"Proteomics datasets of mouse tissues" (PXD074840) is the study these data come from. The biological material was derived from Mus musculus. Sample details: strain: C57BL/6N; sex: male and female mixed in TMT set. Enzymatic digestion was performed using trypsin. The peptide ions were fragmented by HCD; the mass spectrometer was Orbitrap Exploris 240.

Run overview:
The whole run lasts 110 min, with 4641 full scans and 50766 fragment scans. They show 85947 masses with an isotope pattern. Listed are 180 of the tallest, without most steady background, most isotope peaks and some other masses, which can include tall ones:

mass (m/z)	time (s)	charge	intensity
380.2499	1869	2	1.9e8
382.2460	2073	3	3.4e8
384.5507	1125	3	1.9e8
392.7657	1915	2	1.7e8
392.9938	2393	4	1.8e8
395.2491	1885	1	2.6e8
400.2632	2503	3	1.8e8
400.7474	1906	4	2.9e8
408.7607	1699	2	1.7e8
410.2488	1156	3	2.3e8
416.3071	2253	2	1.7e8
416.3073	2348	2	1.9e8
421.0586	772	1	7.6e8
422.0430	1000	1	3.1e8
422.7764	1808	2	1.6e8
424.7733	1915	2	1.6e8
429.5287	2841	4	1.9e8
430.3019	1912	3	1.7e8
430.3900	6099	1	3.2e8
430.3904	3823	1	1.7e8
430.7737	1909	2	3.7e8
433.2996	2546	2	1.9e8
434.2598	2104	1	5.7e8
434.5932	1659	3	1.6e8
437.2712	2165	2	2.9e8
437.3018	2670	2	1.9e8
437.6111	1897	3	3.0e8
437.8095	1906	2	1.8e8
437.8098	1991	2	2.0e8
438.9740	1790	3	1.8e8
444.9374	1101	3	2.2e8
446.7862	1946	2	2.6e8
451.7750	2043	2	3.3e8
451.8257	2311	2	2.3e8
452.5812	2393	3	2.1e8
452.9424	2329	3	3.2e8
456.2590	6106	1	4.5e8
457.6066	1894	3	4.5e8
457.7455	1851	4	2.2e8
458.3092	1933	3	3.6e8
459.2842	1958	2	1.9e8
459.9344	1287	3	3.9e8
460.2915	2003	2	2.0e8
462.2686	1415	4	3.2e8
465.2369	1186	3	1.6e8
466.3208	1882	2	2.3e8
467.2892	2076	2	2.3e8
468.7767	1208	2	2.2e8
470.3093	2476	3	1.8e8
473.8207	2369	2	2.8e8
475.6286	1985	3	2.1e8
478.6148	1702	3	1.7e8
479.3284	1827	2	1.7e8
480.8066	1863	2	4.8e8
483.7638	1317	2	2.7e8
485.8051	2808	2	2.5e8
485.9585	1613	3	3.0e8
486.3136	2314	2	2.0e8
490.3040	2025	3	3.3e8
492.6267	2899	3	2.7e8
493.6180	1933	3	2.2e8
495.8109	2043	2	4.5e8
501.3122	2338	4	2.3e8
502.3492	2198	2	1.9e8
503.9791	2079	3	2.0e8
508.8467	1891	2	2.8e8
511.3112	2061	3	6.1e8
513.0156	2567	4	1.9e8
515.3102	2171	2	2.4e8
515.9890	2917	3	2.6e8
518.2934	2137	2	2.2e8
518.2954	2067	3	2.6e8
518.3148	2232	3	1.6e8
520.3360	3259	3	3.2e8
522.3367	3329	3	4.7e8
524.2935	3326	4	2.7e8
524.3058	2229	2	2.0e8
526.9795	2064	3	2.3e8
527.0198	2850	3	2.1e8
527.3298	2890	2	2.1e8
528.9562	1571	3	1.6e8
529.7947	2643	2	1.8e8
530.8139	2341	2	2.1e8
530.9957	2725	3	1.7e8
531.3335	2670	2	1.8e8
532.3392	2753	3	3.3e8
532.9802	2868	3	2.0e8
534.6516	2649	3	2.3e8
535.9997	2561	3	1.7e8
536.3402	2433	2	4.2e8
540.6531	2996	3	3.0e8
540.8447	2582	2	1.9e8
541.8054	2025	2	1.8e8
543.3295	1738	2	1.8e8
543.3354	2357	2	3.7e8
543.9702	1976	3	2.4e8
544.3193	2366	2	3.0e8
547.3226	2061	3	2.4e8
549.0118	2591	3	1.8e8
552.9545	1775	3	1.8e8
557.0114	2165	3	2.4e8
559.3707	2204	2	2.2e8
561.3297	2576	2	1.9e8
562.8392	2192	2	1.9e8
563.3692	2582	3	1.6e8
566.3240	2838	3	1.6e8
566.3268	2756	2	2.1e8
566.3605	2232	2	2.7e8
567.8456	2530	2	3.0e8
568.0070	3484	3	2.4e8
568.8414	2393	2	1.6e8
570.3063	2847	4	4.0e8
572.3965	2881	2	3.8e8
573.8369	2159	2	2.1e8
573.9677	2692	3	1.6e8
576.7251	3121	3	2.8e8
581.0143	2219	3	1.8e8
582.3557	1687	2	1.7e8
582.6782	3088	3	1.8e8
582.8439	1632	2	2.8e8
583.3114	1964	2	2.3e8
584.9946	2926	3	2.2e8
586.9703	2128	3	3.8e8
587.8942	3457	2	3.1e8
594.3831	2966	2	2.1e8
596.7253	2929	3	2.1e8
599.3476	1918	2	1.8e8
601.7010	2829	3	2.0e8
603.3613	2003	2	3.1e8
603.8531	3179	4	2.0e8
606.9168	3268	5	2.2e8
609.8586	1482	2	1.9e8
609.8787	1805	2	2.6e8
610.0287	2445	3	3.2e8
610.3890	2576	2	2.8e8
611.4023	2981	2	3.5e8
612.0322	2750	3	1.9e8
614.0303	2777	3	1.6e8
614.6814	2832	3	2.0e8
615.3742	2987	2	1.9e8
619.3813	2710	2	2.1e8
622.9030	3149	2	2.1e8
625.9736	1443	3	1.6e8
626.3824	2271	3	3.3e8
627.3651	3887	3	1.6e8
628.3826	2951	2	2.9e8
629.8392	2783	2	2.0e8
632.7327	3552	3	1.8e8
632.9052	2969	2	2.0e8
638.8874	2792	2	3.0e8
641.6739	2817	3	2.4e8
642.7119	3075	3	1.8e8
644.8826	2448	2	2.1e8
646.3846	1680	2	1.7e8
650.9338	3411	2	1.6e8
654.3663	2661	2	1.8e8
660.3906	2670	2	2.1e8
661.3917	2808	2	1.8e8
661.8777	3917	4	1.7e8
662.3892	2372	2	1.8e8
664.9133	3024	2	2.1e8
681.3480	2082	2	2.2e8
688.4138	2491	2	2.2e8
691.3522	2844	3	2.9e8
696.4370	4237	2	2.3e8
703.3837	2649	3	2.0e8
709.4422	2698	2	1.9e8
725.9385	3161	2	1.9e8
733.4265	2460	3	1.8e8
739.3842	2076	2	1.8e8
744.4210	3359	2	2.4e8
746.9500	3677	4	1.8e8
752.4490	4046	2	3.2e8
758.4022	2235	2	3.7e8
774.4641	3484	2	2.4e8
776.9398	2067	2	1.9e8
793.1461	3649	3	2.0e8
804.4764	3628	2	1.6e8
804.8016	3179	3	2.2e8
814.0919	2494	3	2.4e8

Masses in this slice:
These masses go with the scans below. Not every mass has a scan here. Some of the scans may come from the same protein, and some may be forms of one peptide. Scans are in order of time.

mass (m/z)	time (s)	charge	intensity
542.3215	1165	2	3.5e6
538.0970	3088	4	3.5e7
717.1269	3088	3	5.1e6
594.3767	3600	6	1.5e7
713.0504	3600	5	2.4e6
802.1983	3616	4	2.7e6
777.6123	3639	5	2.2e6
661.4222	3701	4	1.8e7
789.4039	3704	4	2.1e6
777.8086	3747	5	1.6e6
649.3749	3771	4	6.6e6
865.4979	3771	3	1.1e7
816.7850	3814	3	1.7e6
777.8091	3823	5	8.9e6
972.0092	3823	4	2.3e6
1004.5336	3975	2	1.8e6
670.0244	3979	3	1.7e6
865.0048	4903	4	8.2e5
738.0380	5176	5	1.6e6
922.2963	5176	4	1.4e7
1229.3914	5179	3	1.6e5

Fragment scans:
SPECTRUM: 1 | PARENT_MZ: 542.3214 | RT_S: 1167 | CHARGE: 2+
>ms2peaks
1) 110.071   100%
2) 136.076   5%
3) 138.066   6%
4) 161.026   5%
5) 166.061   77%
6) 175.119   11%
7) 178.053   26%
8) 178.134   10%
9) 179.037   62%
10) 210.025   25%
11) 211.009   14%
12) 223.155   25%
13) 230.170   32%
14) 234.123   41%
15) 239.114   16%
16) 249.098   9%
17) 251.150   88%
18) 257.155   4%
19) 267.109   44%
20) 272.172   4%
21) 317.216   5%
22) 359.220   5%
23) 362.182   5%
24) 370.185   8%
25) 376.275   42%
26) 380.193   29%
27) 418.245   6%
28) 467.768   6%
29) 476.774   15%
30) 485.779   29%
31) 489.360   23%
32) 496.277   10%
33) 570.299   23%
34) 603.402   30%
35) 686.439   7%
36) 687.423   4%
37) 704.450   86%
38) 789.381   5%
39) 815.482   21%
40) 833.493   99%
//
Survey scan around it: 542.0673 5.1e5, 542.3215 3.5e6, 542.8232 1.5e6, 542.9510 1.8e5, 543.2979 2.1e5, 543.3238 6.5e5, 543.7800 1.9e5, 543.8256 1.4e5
Fragment annotation: Imm-H = 110.07; a2 = 223.16; whole tag = 230.17; int. HE-28 = 239.11; int. HE-18 = 249.10; b2 = 251.15; int. HE = 267.11; b3-18 = 362.18; y1 = 376.28; b3 = 380.19; y6-18^2+ = 476.77; y6^2+ = 485.78; y2 = 489.36; y3 = 603.40; y4-18 = 686.44; y4-17 = 687.42; y4 = 704.45; y5-18 = 815.48; y5 = 833.49
Peptide matches:
1. IHETNLK[TMT6plex] | high, 99%
From: Aconitate hydratase, mitochondrial (Aco2, Q99KI0)

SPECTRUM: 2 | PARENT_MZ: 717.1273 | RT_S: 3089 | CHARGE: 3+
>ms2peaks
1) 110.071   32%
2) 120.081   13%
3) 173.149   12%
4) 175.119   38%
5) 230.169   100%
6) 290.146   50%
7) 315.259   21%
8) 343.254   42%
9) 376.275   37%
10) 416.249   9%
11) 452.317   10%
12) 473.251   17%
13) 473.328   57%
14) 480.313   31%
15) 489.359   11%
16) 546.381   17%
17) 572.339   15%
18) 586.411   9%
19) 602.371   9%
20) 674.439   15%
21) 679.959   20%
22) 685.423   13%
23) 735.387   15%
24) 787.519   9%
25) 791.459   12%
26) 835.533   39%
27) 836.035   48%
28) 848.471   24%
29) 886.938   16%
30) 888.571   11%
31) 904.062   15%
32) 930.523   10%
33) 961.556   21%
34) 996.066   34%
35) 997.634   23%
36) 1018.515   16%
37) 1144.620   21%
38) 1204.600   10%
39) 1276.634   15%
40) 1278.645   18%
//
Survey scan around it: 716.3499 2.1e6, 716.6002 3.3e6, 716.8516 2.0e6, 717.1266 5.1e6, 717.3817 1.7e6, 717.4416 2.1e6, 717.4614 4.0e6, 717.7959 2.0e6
Fragment annotation: Imm-H = 110.07; whole tag = 230.17; a1 = 315.26; b1 = 343.25; y1 = 376.28; a2 = 452.32; b2 = 480.31; y2 = 489.36; y3 = 546.38; y4 = 674.44; y8^2+ = 679.96; y5 = 787.52; b5 = 791.46; y11^2+ = 835.53; y11^2+ 13C = 836.04; y6 = 888.57; y12^2+ = 904.06
Peptide matches:
1. [TMT6plex]-IHPVDK[TMT6plex]LTIQGLK[TMT6plex] | high, 99%
From: Aconitate hydratase, mitochondrial (Aco2, Q99KI0)

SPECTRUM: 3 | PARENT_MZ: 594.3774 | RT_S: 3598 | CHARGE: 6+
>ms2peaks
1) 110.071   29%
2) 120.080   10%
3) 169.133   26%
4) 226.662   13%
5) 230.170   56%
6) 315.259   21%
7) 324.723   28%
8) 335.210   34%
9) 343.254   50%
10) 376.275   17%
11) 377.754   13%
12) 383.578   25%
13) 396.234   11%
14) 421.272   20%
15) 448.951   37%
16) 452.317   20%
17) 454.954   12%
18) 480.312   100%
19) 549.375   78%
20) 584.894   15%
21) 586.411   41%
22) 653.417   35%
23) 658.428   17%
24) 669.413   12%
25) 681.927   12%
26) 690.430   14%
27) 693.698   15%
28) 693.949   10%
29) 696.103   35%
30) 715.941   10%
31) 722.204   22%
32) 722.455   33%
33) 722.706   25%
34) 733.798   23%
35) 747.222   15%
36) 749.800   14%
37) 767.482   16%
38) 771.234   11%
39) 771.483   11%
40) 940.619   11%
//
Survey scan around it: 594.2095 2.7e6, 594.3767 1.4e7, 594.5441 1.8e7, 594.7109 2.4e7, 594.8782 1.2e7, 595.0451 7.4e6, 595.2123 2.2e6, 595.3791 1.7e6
Compared with scan 2, this peptide measures about 1411.86 Da heavier. The peaks in common include scan 2's b1, b2 and y1.
Fragment annotation: Imm-H = 110.07; Imm-F = 120.08; whole tag = 230.17; a1 = 315.26; b1 = 343.25; y1 = 376.28; b6^3+ = 383.58; b5^2+ = 396.23; b7^3+ = 421.27; a2 = 452.32; b8^3+ = 454.95; b2 = 480.31; y6^2+ = 549.38; y7^2+ = 584.89; y3 = 586.41; y12^3+ = 653.42; y8^2+ = 658.43; int. PVDK[TMT6plex] = 669.41; b8^2+ = 681.93; y13^3+ = 696.10; y9^2+ = 715.94; y14^3+ = 733.80; y15^3+ = 767.48
Peptide matches:
1. [TMT6plex]-IHPVDK[TMT6plex]LTIQGLK[TMT6plex]DFAPGK[TMT6plex]PLK[TMT6plex] | high, 99%
From: Aconitate hydratase, mitochondrial (Aco2, Q99KI0)

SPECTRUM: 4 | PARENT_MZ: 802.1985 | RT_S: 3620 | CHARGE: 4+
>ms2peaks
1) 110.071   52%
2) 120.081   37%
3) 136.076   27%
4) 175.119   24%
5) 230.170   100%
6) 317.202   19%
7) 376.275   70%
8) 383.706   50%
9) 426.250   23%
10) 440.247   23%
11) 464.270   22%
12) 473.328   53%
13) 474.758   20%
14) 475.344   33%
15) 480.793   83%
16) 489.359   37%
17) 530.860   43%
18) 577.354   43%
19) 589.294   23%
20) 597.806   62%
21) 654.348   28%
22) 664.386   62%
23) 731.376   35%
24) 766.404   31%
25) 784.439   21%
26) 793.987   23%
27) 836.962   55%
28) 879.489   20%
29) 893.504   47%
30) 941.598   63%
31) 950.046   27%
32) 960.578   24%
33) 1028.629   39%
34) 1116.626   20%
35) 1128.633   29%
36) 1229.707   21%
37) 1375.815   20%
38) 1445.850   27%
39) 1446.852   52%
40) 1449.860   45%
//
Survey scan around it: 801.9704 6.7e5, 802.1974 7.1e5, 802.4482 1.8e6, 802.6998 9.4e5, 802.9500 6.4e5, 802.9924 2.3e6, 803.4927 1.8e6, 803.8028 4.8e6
Fragment annotation: Imm-H = 110.07; y1 = 175.12; whole tag = 230.17; b5^2+ = 383.71; b6^2+ = 440.25; b7-18^2+ = 474.76; y7^2+ = 480.79; b9-17^2+ = 589.29; b9^2+ = 597.81; b10^2+ = 654.35; b5 = 766.40; y14^2+ = 836.96; b6 = 879.49; y15^2+ = 893.50; y16^2+ = 950.05; y7 = 960.58
Peptide matches:
1. [TMT6plex]-GHLDNISNNLLIGAINIEN[Deamidated]GK[TMT6plex]ANSVR | fairly high, 85%
From: Aconitate hydratase, mitochondrial (Aco2, Q99KI0)

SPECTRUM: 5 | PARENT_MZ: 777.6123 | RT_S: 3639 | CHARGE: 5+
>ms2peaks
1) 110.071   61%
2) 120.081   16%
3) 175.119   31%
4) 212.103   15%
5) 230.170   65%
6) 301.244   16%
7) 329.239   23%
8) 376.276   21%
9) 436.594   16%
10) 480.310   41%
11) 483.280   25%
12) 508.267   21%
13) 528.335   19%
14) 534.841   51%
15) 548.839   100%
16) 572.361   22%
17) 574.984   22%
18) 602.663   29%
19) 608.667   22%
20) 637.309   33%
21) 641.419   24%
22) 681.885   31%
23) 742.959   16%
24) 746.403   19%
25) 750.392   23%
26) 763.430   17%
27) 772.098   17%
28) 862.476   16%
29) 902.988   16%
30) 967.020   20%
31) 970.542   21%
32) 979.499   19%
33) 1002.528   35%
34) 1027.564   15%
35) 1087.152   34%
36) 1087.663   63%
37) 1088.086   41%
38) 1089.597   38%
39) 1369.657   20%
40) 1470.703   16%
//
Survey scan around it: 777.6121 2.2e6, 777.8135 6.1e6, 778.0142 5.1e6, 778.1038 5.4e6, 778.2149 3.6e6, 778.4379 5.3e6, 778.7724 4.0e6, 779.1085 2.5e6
Fragment annotation: Imm-H = 110.07; Imm-F = 120.08; y1 = 175.12; whole tag = 230.17; b7^3+ = 436.59; b4^2+ = 480.31; y3 = 508.27; b5^2+ = 548.84; b11^3+ = 574.98; b12^3+ = 608.67; y4 = 637.31; y5 = 750.39; y7 = 979.50; y10 = 1369.66; y11 = 1470.70
Peptide matches:
1. [TMT6plex]-C[Carbamidomethyl]VIK[TMT6plex]HPNGTQETILLNHTFNETQIEWFR | fairly high, 90%
From: Aconitate hydratase, mitochondrial (Aco2, Q99KI0)
Another precursor seems to contribute: [TMT6plex]-VAGALAEEGMGLEEITK[TMT6plex]R (3+), giving b4 = 528.34; b5 = 641.42; b8 = 970.54; b9 = 1027.56

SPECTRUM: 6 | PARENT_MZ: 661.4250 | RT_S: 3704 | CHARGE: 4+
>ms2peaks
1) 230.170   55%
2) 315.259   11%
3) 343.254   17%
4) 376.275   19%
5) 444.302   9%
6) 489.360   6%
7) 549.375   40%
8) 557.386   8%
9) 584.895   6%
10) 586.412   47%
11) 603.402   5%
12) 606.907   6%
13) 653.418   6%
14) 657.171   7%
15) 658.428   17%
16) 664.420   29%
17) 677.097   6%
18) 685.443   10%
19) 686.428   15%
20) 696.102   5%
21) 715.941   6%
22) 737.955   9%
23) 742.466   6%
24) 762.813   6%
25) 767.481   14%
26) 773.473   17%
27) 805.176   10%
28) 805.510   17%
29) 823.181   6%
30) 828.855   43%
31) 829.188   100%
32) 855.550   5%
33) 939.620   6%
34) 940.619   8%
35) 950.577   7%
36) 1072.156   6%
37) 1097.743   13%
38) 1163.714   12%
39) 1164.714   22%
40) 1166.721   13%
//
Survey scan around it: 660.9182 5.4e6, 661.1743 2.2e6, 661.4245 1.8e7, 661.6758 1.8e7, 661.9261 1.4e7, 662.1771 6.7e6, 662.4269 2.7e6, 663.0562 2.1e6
Relative to scan 3, the neutral mass is about 918.55 Da lighter. Recurring here: scan 3's y3, y6^2+, y7^2+, y8^2+, y9^2+, y12^3+, y13^3+ and y15^3+.
Fragment annotation: whole tag = 230.17; a1 = 315.26; b1 = 343.25; y1 = 376.28; b2 = 444.30; y2 = 489.36; y6^2+ = 549.38; b3 = 557.39; y7^2+ = 584.90; y3 = 586.41; b7^2+ = 606.91; y12^3+ = 653.42; precursor-17^4+ = 657.17; y8^2+ = 658.43; b8^2+ = 664.42; b4 = 685.44; b13^3+ = 686.43; y13^3+ = 696.10; y9^2+ = 715.94; b9^2+ = 737.96; b5 = 742.47; y15^3+ = 767.48; b10^2+ = 773.47; b6 = 855.55; y6 = 1097.74
Peptide matches:
1. [TMT6plex]-LTIQGLK[TMT6plex]DFAPGK[TMT6plex]PLK[TMT6plex] | high, 99%
From: Aconitate hydratase, mitochondrial (Aco2, Q99KI0)

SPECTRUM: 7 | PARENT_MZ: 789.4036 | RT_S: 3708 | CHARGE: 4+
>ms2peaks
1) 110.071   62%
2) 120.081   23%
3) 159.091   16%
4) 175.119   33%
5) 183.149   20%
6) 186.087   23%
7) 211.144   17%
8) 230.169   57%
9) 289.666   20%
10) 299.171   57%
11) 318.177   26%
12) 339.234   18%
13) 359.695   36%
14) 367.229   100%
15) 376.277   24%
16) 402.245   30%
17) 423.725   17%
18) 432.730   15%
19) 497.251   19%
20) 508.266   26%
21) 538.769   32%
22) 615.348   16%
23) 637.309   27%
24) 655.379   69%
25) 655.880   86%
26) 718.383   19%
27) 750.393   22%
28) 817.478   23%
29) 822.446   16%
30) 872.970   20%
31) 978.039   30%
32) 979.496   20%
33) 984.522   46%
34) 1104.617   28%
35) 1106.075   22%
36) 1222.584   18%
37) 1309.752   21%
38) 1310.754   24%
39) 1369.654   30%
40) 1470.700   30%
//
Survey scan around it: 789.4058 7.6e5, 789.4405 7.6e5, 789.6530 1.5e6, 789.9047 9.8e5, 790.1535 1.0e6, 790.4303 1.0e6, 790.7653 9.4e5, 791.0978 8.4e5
Compared with scan 5, this peptide measures about 729.44 Da lighter. The peaks in common include scan 5's y1, y3, y4, y5, y7, y10 and y11.
Fragment annotation: Imm-H = 110.07; Imm-F = 120.08; Imm-W = 159.09; y1 = 175.12; whole tag = 230.17; b3^2+ = 289.67; b4^2+ = 318.18; a1 = 339.23; b5-18^2+ = 359.70; b1 = 367.23; b6-18^2+ = 423.73; b6^2+ = 432.73; b7^2+ = 497.25; y3 = 508.27; b8-18^2+ = 538.77; y4 = 637.31; b5-18 = 718.38; y5 = 750.39; y7 = 979.50; y9 = 1222.58; y10 = 1369.65; y11 = 1470.70
Peptide matches:
1. [TMT6plex]-HPNGTQETILLNHTFNETQIEWFR | high, 99%
From: Aconitate hydratase, mitochondrial (Aco2, Q99KI0)

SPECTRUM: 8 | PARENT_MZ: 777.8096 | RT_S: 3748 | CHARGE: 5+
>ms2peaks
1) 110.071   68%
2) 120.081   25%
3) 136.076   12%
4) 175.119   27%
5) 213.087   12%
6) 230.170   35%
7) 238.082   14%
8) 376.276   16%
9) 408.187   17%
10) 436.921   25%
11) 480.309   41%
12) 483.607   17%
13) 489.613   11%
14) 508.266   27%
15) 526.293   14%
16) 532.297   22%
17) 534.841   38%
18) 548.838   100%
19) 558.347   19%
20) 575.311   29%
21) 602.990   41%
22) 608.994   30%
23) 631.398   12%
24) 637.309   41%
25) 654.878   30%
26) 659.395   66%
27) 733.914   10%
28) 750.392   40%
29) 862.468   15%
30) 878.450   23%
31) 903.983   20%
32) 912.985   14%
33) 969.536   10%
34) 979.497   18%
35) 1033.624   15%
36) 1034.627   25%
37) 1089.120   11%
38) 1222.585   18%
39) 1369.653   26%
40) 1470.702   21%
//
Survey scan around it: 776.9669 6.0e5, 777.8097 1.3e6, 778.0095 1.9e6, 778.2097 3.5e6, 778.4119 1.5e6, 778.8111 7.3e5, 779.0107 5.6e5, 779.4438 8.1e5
Against scan 5, the neutral mass is about 0.99 Da heavier. The peaks in common include that scan's b5^2+, y1, y3, y4, y5, y7, y10 and y11. Moved by the same mass, divided by the ion's charge: that scan's b7^3+ to 436.92, b11^3+ to 575.31, b12^3+ to 608.99.
Fragment annotation: Imm-H = 110.07; Imm-F = 120.08; y1 = 175.12; int. PN[Deamidated] = 213.09; whole tag = 230.17; b7^3+ = 436.92; b4^2+ = 480.31; b9^3+ = 489.61; y3 = 508.27; b10^3+ = 532.30; b5^2+ = 548.84; b11^3+ = 575.31; b12^3+ = 608.99; y4 = 637.31; b7^2+ = 654.88; b9^2+ = 733.91; y5 = 750.39; b11^2+ = 862.47; y6 = 878.45; b12-18^2+ = 903.98; b12^2+ = 912.99; b13^2+ = 969.54; y7 = 979.50; y9 = 1222.59; y10 = 1369.65; y11 = 1470.70
Peptide matches:
1. [TMT6plex]-C[Carbamidomethyl]VIK[TMT6plex]HPN[Deamidated]GTQETILLNHTFNETQIEWFR | high, 98%
From: Aconitate hydratase, mitochondrial (Aco2, Q99KI0)

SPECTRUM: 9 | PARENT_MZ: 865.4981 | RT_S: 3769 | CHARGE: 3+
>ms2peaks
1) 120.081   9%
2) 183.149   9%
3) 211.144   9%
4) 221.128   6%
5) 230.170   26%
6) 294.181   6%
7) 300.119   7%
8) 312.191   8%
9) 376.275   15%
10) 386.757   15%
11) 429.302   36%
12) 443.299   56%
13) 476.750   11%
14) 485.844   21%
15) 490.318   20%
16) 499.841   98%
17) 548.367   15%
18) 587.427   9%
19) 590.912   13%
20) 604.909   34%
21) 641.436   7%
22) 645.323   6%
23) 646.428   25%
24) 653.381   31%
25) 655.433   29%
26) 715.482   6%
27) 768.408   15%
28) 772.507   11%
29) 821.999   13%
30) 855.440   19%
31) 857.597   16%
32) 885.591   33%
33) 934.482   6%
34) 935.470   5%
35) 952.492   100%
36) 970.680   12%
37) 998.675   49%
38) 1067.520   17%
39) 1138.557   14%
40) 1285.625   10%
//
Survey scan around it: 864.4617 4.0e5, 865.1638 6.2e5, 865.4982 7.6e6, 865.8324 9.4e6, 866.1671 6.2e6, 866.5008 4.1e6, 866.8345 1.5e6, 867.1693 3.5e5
Fragment annotation: Imm-F = 120.08; int. LP-28 = 183.15; int. LP = 211.14; whole tag = 230.17; int. PLT-18 = 294.18; int. DPS = 300.12; int. PLT = 312.19; y1 = 376.28; b3^2+ = 386.76; b4^2+ = 443.30; y6^2+ = 476.75; y2 = 490.32; b5^2+ = 499.84; b6^2+ = 548.37; b1 = 587.43; b7^2+ = 604.91; int. PLTFAD = 645.32; b8-18^2+ = 646.43; y3 = 653.38; b8^2+ = 655.43; b2 = 715.48; y4 = 768.41; b3 = 772.51; b11^2+ = 822.00; y5 = 855.44; a4 = 857.60; b4 = 885.59; y6-18 = 934.48; y6-17 = 935.47; y6 = 952.49; a5 = 970.68; b5 = 998.68; y7 = 1067.52; y8 = 1138.56; y9 = 1285.63
Peptide matches:
1. [TMT6plex]-K[TMT6plex]QGLLPLTFADPSDYNK[TMT6plex] | high, 99%
From: Aconitate hydratase, mitochondrial (Aco2, Q99KI0)

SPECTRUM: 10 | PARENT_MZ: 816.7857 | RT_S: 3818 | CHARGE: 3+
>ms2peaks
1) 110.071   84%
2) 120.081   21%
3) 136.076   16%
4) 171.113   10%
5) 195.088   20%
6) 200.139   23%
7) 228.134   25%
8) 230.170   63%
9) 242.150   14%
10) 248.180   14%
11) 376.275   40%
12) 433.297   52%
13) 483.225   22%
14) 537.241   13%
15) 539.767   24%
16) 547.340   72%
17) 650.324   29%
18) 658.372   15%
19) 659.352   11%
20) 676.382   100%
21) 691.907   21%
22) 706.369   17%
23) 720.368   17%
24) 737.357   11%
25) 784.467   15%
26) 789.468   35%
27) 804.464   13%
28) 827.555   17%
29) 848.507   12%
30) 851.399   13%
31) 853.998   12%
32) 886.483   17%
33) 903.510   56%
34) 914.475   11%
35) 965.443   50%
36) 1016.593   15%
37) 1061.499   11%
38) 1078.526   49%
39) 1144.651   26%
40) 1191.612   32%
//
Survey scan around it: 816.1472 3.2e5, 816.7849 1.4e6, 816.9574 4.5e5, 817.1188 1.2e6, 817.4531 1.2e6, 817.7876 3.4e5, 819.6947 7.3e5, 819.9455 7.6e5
Fragment annotation: Imm-H = 110.07; int. IG = 171.11; b2 = 195.09; int. NI-28 = 200.14; int. NI = 228.13; whole tag = 230.17; int. IGA = 242.15; y1 = 376.28; y2 = 433.30; b9^2+ = 483.23; b5 = 537.24; b10^2+ = 539.77; y3 = 547.34; b6 = 650.32; y4-18 = 658.37; y4-17 = 659.35; y4 = 676.38; b7 = 737.36; y5 = 789.47; b8 = 851.40; y6-17 = 886.48; y6 = 903.51; b9 = 965.44; y7 = 1016.59; b10-17 = 1061.50; b10 = 1078.53; y9 = 1144.65; b11 = 1191.61
Peptide matches:
1. GHLDNISNNLLIGAINIENGK[TMT6plex] | high, 99%
From: Aconitate hydratase, mitochondrial (Aco2, Q99KI0)

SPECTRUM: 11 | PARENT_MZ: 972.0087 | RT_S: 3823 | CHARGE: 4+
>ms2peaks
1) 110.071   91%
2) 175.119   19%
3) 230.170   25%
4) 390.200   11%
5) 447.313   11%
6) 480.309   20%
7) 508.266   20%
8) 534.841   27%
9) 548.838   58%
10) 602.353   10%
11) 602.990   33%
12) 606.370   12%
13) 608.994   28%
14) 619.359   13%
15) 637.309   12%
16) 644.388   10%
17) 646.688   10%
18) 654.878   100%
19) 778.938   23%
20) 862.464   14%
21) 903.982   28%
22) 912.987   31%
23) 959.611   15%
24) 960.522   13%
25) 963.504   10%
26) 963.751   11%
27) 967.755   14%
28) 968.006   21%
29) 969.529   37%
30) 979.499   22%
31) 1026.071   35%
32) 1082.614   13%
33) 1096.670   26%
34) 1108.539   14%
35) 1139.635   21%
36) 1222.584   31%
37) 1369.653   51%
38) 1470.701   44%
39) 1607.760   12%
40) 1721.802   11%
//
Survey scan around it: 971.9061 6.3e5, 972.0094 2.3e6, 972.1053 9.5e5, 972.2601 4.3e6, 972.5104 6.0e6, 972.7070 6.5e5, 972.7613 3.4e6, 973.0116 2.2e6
The same neutral mass as scan 8, in a different charge state. Shared peaks include that scan's b13^2+, y1, y3, y4, y7, y9, y10 and y11.
Fragment annotation: Imm-H = 110.07; y1 = 175.12; whole tag = 230.17; b1 = 390.20; b4^2+ = 480.31; y3 = 508.27; b5^2+ = 548.84; b3 = 602.35; b12^3+ = 608.99; y4 = 637.31; b13^3+ = 646.69; b7^2+ = 654.88; b11^2+ = 862.46; b12-18^2+ = 903.98; b12^2+ = 912.99; b4 = 959.61; b13-18^2+ = 960.52; precursor-17^4+ = 967.76; precursor-17^4+ 13C = 968.01; b13^2+ = 969.53; y7 = 979.50; b14^2+ = 1026.07; b15^2+ = 1082.61; b5 = 1096.67; y8 = 1108.54; b16^2+ = 1139.64; y9 = 1222.58; y10 = 1369.65; y11 = 1470.70; y12 = 1607.76; y13 = 1721.80
Peptide matches:
1. [TMT6plex]-C[Carbamidomethyl]VIK[TMT6plex]HPN[Deamidated]GTQETILLNHTFNETQIEWFR | high, 98%
From: Aconitate hydratase, mitochondrial (Aco2, Q99KI0)

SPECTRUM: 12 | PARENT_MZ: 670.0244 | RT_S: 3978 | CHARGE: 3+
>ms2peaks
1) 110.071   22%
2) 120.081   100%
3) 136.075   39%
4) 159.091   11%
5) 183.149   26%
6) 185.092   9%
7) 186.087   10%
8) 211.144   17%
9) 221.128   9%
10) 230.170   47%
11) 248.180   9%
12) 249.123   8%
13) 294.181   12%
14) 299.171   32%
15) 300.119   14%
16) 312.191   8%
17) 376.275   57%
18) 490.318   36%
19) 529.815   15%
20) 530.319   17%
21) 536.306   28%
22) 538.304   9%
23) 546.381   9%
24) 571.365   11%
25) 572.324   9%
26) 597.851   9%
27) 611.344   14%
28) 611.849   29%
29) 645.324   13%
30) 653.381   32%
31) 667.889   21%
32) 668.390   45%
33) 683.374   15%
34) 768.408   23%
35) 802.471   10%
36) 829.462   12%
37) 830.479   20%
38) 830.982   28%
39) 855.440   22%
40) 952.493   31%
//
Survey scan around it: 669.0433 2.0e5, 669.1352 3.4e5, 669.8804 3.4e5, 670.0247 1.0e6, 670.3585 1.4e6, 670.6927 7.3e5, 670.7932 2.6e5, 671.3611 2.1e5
Compared with scan 9, the neutral mass is about 586.42 Da lighter. Recurring here: scan 9's y1, y2, y3, y4, y5 and y6. Moved by the same mass: that scan's b3 to 186.09 (b2 here), b4 to 299.17 (b3 here).
Fragment annotation: Imm-F = 120.08; Imm-Y = 136.08; int. LP-28 = 183.15; int. PS = 185.09; b2 = 186.09; int. LP = 211.14; int. TF-28 = 221.13; whole tag = 230.17; int. TF = 249.12; int. PLT-18 = 294.18; b3 = 299.17; int. DPS = 300.12; int. PLT = 312.19; y1 = 376.28; y2 = 490.32; int. PLTFAD = 645.32; y3 = 653.38; y4 = 768.41; y5 = 855.44; y6 = 952.49
Peptide matches:
1. QGLLPLTFADPSDYNK[TMT6plex] | high, 99%
From: Aconitate hydratase, mitochondrial (Aco2, Q99KI0)

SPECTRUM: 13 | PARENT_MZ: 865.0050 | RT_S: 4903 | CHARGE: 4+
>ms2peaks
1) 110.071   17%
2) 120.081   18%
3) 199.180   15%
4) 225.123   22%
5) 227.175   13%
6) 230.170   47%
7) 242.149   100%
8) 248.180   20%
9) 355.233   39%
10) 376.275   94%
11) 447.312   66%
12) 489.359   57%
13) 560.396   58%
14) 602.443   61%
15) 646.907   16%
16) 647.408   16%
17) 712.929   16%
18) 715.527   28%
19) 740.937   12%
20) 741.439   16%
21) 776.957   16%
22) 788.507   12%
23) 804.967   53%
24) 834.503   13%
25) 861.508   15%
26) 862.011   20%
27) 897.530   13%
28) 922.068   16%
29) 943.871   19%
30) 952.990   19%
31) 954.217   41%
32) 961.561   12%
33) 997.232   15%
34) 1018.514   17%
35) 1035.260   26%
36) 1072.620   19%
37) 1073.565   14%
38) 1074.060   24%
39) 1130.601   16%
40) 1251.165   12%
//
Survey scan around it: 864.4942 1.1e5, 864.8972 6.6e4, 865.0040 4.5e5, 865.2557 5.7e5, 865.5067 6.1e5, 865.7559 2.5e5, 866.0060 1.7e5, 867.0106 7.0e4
Fragment annotation: Imm-F = 120.08; int. LL-28 = 199.18; b2-17 = 225.12; int. LL = 227.18; whole tag = 230.17; b2 = 242.15; b3 = 355.23; y1 = 376.28; y2 = 489.36; y3 = 602.44; y4 = 715.53; y15^3+ = 834.50; y12^2+ = 922.07; y18^3+ = 954.22; y19^3+ = 997.23; int. PFDK[TMT6plex]WD = 1018.51; y14^2+ = 1072.62; b17^2+ = 1251.17
Peptide matches:
1. LQLLEPFDK[TMT6plex]WDGK[TMT6plex]DLEDLQILIK[TMT6plex] | high, 99%
From: Aconitate hydratase, mitochondrial (Aco2, Q99KI0)

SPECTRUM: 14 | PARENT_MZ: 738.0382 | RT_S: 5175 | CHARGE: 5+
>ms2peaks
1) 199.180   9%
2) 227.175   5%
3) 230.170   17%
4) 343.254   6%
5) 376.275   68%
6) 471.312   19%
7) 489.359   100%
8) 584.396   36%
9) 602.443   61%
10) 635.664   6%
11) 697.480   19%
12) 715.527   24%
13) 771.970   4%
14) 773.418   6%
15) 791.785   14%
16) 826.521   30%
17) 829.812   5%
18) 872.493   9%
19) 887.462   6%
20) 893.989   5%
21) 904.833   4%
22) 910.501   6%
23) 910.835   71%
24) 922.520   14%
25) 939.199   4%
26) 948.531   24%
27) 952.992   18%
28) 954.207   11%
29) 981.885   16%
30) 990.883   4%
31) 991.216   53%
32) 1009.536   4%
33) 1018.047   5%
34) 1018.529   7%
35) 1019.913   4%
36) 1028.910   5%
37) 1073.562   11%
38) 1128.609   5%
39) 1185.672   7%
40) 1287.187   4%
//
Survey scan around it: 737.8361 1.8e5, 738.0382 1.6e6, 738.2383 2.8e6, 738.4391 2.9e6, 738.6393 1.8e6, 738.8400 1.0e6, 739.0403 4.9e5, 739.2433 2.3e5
Compared with scan 13, the neutral mass is about 229.16 Da heavier. Recurring here: scan 13's y1, y2, y3 and y4. Moved by the same mass: scan 13's b2 to 471.31, b3 to 584.40.
Fragment annotation: int. LL-28 = 199.18; int. LL = 227.18; whole tag = 230.17; b1 = 343.25; y1 = 376.28; b2 = 471.31; y2 = 489.36; b3 = 584.40; y3 = 602.44; b4 = 697.48; y4 = 715.53; b9^2+ = 771.97; b14^3+ = 791.79; b5 = 826.52; b16^3+ = 872.49; b17^3+ = 910.84; b11^2+ = 922.52; b18^3+ = 948.53; b19^3+ = 991.22; b20^3+ = 1028.91; b8 = 1185.67
Peptide matches:
1. [TMT6plex]-LQLLEPFDK[TMT6plex]WDGK[TMT6plex]DLEDLQILIK[TMT6plex] | high, 99%
From: Aconitate hydratase, mitochondrial (Aco2, Q99KI0)

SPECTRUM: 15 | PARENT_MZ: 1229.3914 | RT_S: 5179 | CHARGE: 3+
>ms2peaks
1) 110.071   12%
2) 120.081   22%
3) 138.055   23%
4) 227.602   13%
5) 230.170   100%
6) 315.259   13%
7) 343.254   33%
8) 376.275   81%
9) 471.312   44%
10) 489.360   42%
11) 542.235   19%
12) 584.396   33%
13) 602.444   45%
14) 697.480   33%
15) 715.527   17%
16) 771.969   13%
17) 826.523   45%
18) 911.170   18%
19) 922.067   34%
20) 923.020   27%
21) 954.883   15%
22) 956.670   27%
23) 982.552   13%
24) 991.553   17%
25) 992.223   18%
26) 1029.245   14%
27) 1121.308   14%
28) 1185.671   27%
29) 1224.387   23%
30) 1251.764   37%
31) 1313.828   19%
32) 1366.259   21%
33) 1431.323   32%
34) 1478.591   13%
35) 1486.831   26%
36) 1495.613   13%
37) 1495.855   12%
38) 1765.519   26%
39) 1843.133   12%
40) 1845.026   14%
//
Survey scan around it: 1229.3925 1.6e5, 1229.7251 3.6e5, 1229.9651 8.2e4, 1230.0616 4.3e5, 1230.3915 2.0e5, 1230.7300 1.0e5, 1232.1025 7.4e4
The same neutral mass as scan 14, in a different charge state and at about the same time. Recurring here: scan 14's b4, b5, b8, b9^2+, y1, y2, y3 and y4.
Fragment annotation: Imm-F = 120.08; whole tag = 230.17; a1 = 315.26; b1 = 343.25; y1 = 376.28; b2 = 471.31; y2 = 489.36; b3 = 584.40; y3 = 602.44; b4 = 697.48; y4 = 715.53; b9^2+ = 771.97; b5 = 826.52; y12^2+ = 922.07; y6 = 956.67; b8 = 1185.67; y9 = 1313.83; y19-17^2+ = 1486.83; y12 = 1843.13
Peptide matches:
1. [TMT6plex]-LQLLEPFDK[TMT6plex]WDGK[TMT6plex]DLEDLQILIK[TMT6plex] | high, 99%
From: Aconitate hydratase, mitochondrial (Aco2, Q99KI0)

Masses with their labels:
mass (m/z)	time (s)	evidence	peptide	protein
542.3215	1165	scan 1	IHETNLK[TMT6plex]	Aco2
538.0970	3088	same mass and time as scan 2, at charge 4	[TMT6plex]-IHPVDK[TMT6plex]LTIQGLK[TMT6plex]	Aco2
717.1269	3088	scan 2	[TMT6plex]-IHPVDK[TMT6plex]LTIQGLK[TMT6plex]	Aco2
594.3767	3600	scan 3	[TMT6plex]-IHPVDK[TMT6plex]LTIQGLK[TMT6plex]DFAPGK[TMT6plex]PLK[TMT6plex]	Aco2
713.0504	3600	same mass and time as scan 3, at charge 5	[TMT6plex]-IHPVDK[TMT6plex]LTIQGLK[TMT6plex]DFAPGK[TMT6plex]PLK[TMT6plex]	Aco2
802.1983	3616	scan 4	[TMT6plex]-GHLDNISNNLLIGAINIEN[Deamidated]GK[TMT6plex]ANSVR	Aco2
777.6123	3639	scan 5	[TMT6plex]-C[Carbamidomethyl]VIK[TMT6plex]HPNGTQETILLNHTFNETQIEWFR	Aco2
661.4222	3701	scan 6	[TMT6plex]-LTIQGLK[TMT6plex]DFAPGK[TMT6plex]PLK[TMT6plex]	Aco2
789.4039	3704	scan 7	[TMT6plex]-HPNGTQETILLNHTFNETQIEWFR	Aco2
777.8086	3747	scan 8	[TMT6plex]-C[Carbamidomethyl]VIK[TMT6plex]HPN[Deamidated]GTQETILLNHTFNETQIEWFR	Aco2
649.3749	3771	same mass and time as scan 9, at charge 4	[TMT6plex]-K[TMT6plex]QGLLPLTFADPSDYNK[TMT6plex]	Aco2
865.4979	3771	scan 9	[TMT6plex]-K[TMT6plex]QGLLPLTFADPSDYNK[TMT6plex]	Aco2
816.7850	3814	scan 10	GHLDNISNNLLIGAINIENGK[TMT6plex]	Aco2
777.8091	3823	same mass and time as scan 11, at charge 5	[TMT6plex]-C[Carbamidomethyl]VIK[TMT6plex]HPN[Deamidated]GTQETILLNHTFNETQIEWFR	Aco2
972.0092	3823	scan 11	[TMT6plex]-C[Carbamidomethyl]VIK[TMT6plex]HPN[Deamidated]GTQETILLNHTFNETQIEWFR	Aco2
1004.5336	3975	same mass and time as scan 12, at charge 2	QGLLPLTFADPSDYNK[TMT6plex]	Aco2
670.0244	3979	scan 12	QGLLPLTFADPSDYNK[TMT6plex]	Aco2
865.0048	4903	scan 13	LQLLEPFDK[TMT6plex]WDGK[TMT6plex]DLEDLQILIK[TMT6plex]	Aco2
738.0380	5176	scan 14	[TMT6plex]-LQLLEPFDK[TMT6plex]WDGK[TMT6plex]DLEDLQILIK[TMT6plex]	Aco2
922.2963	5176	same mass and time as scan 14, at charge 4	[TMT6plex]-LQLLEPFDK[TMT6plex]WDGK[TMT6plex]DLEDLQILIK[TMT6plex]	Aco2
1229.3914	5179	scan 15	[TMT6plex]-LQLLEPFDK[TMT6plex]WDGK[TMT6plex]DLEDLQILIK[TMT6plex]	Aco2

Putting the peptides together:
- Scans 1, 2, 3, 4, 5, 6, 7, 8, 9, 10, 11, 12, 13, 14 and 15: 11 peptides of Aconitate hydratase, mitochondrial (Aco2, Q99KI0). These scans cover residues 565-587, 608-633 and 694-767 of its 780 residues.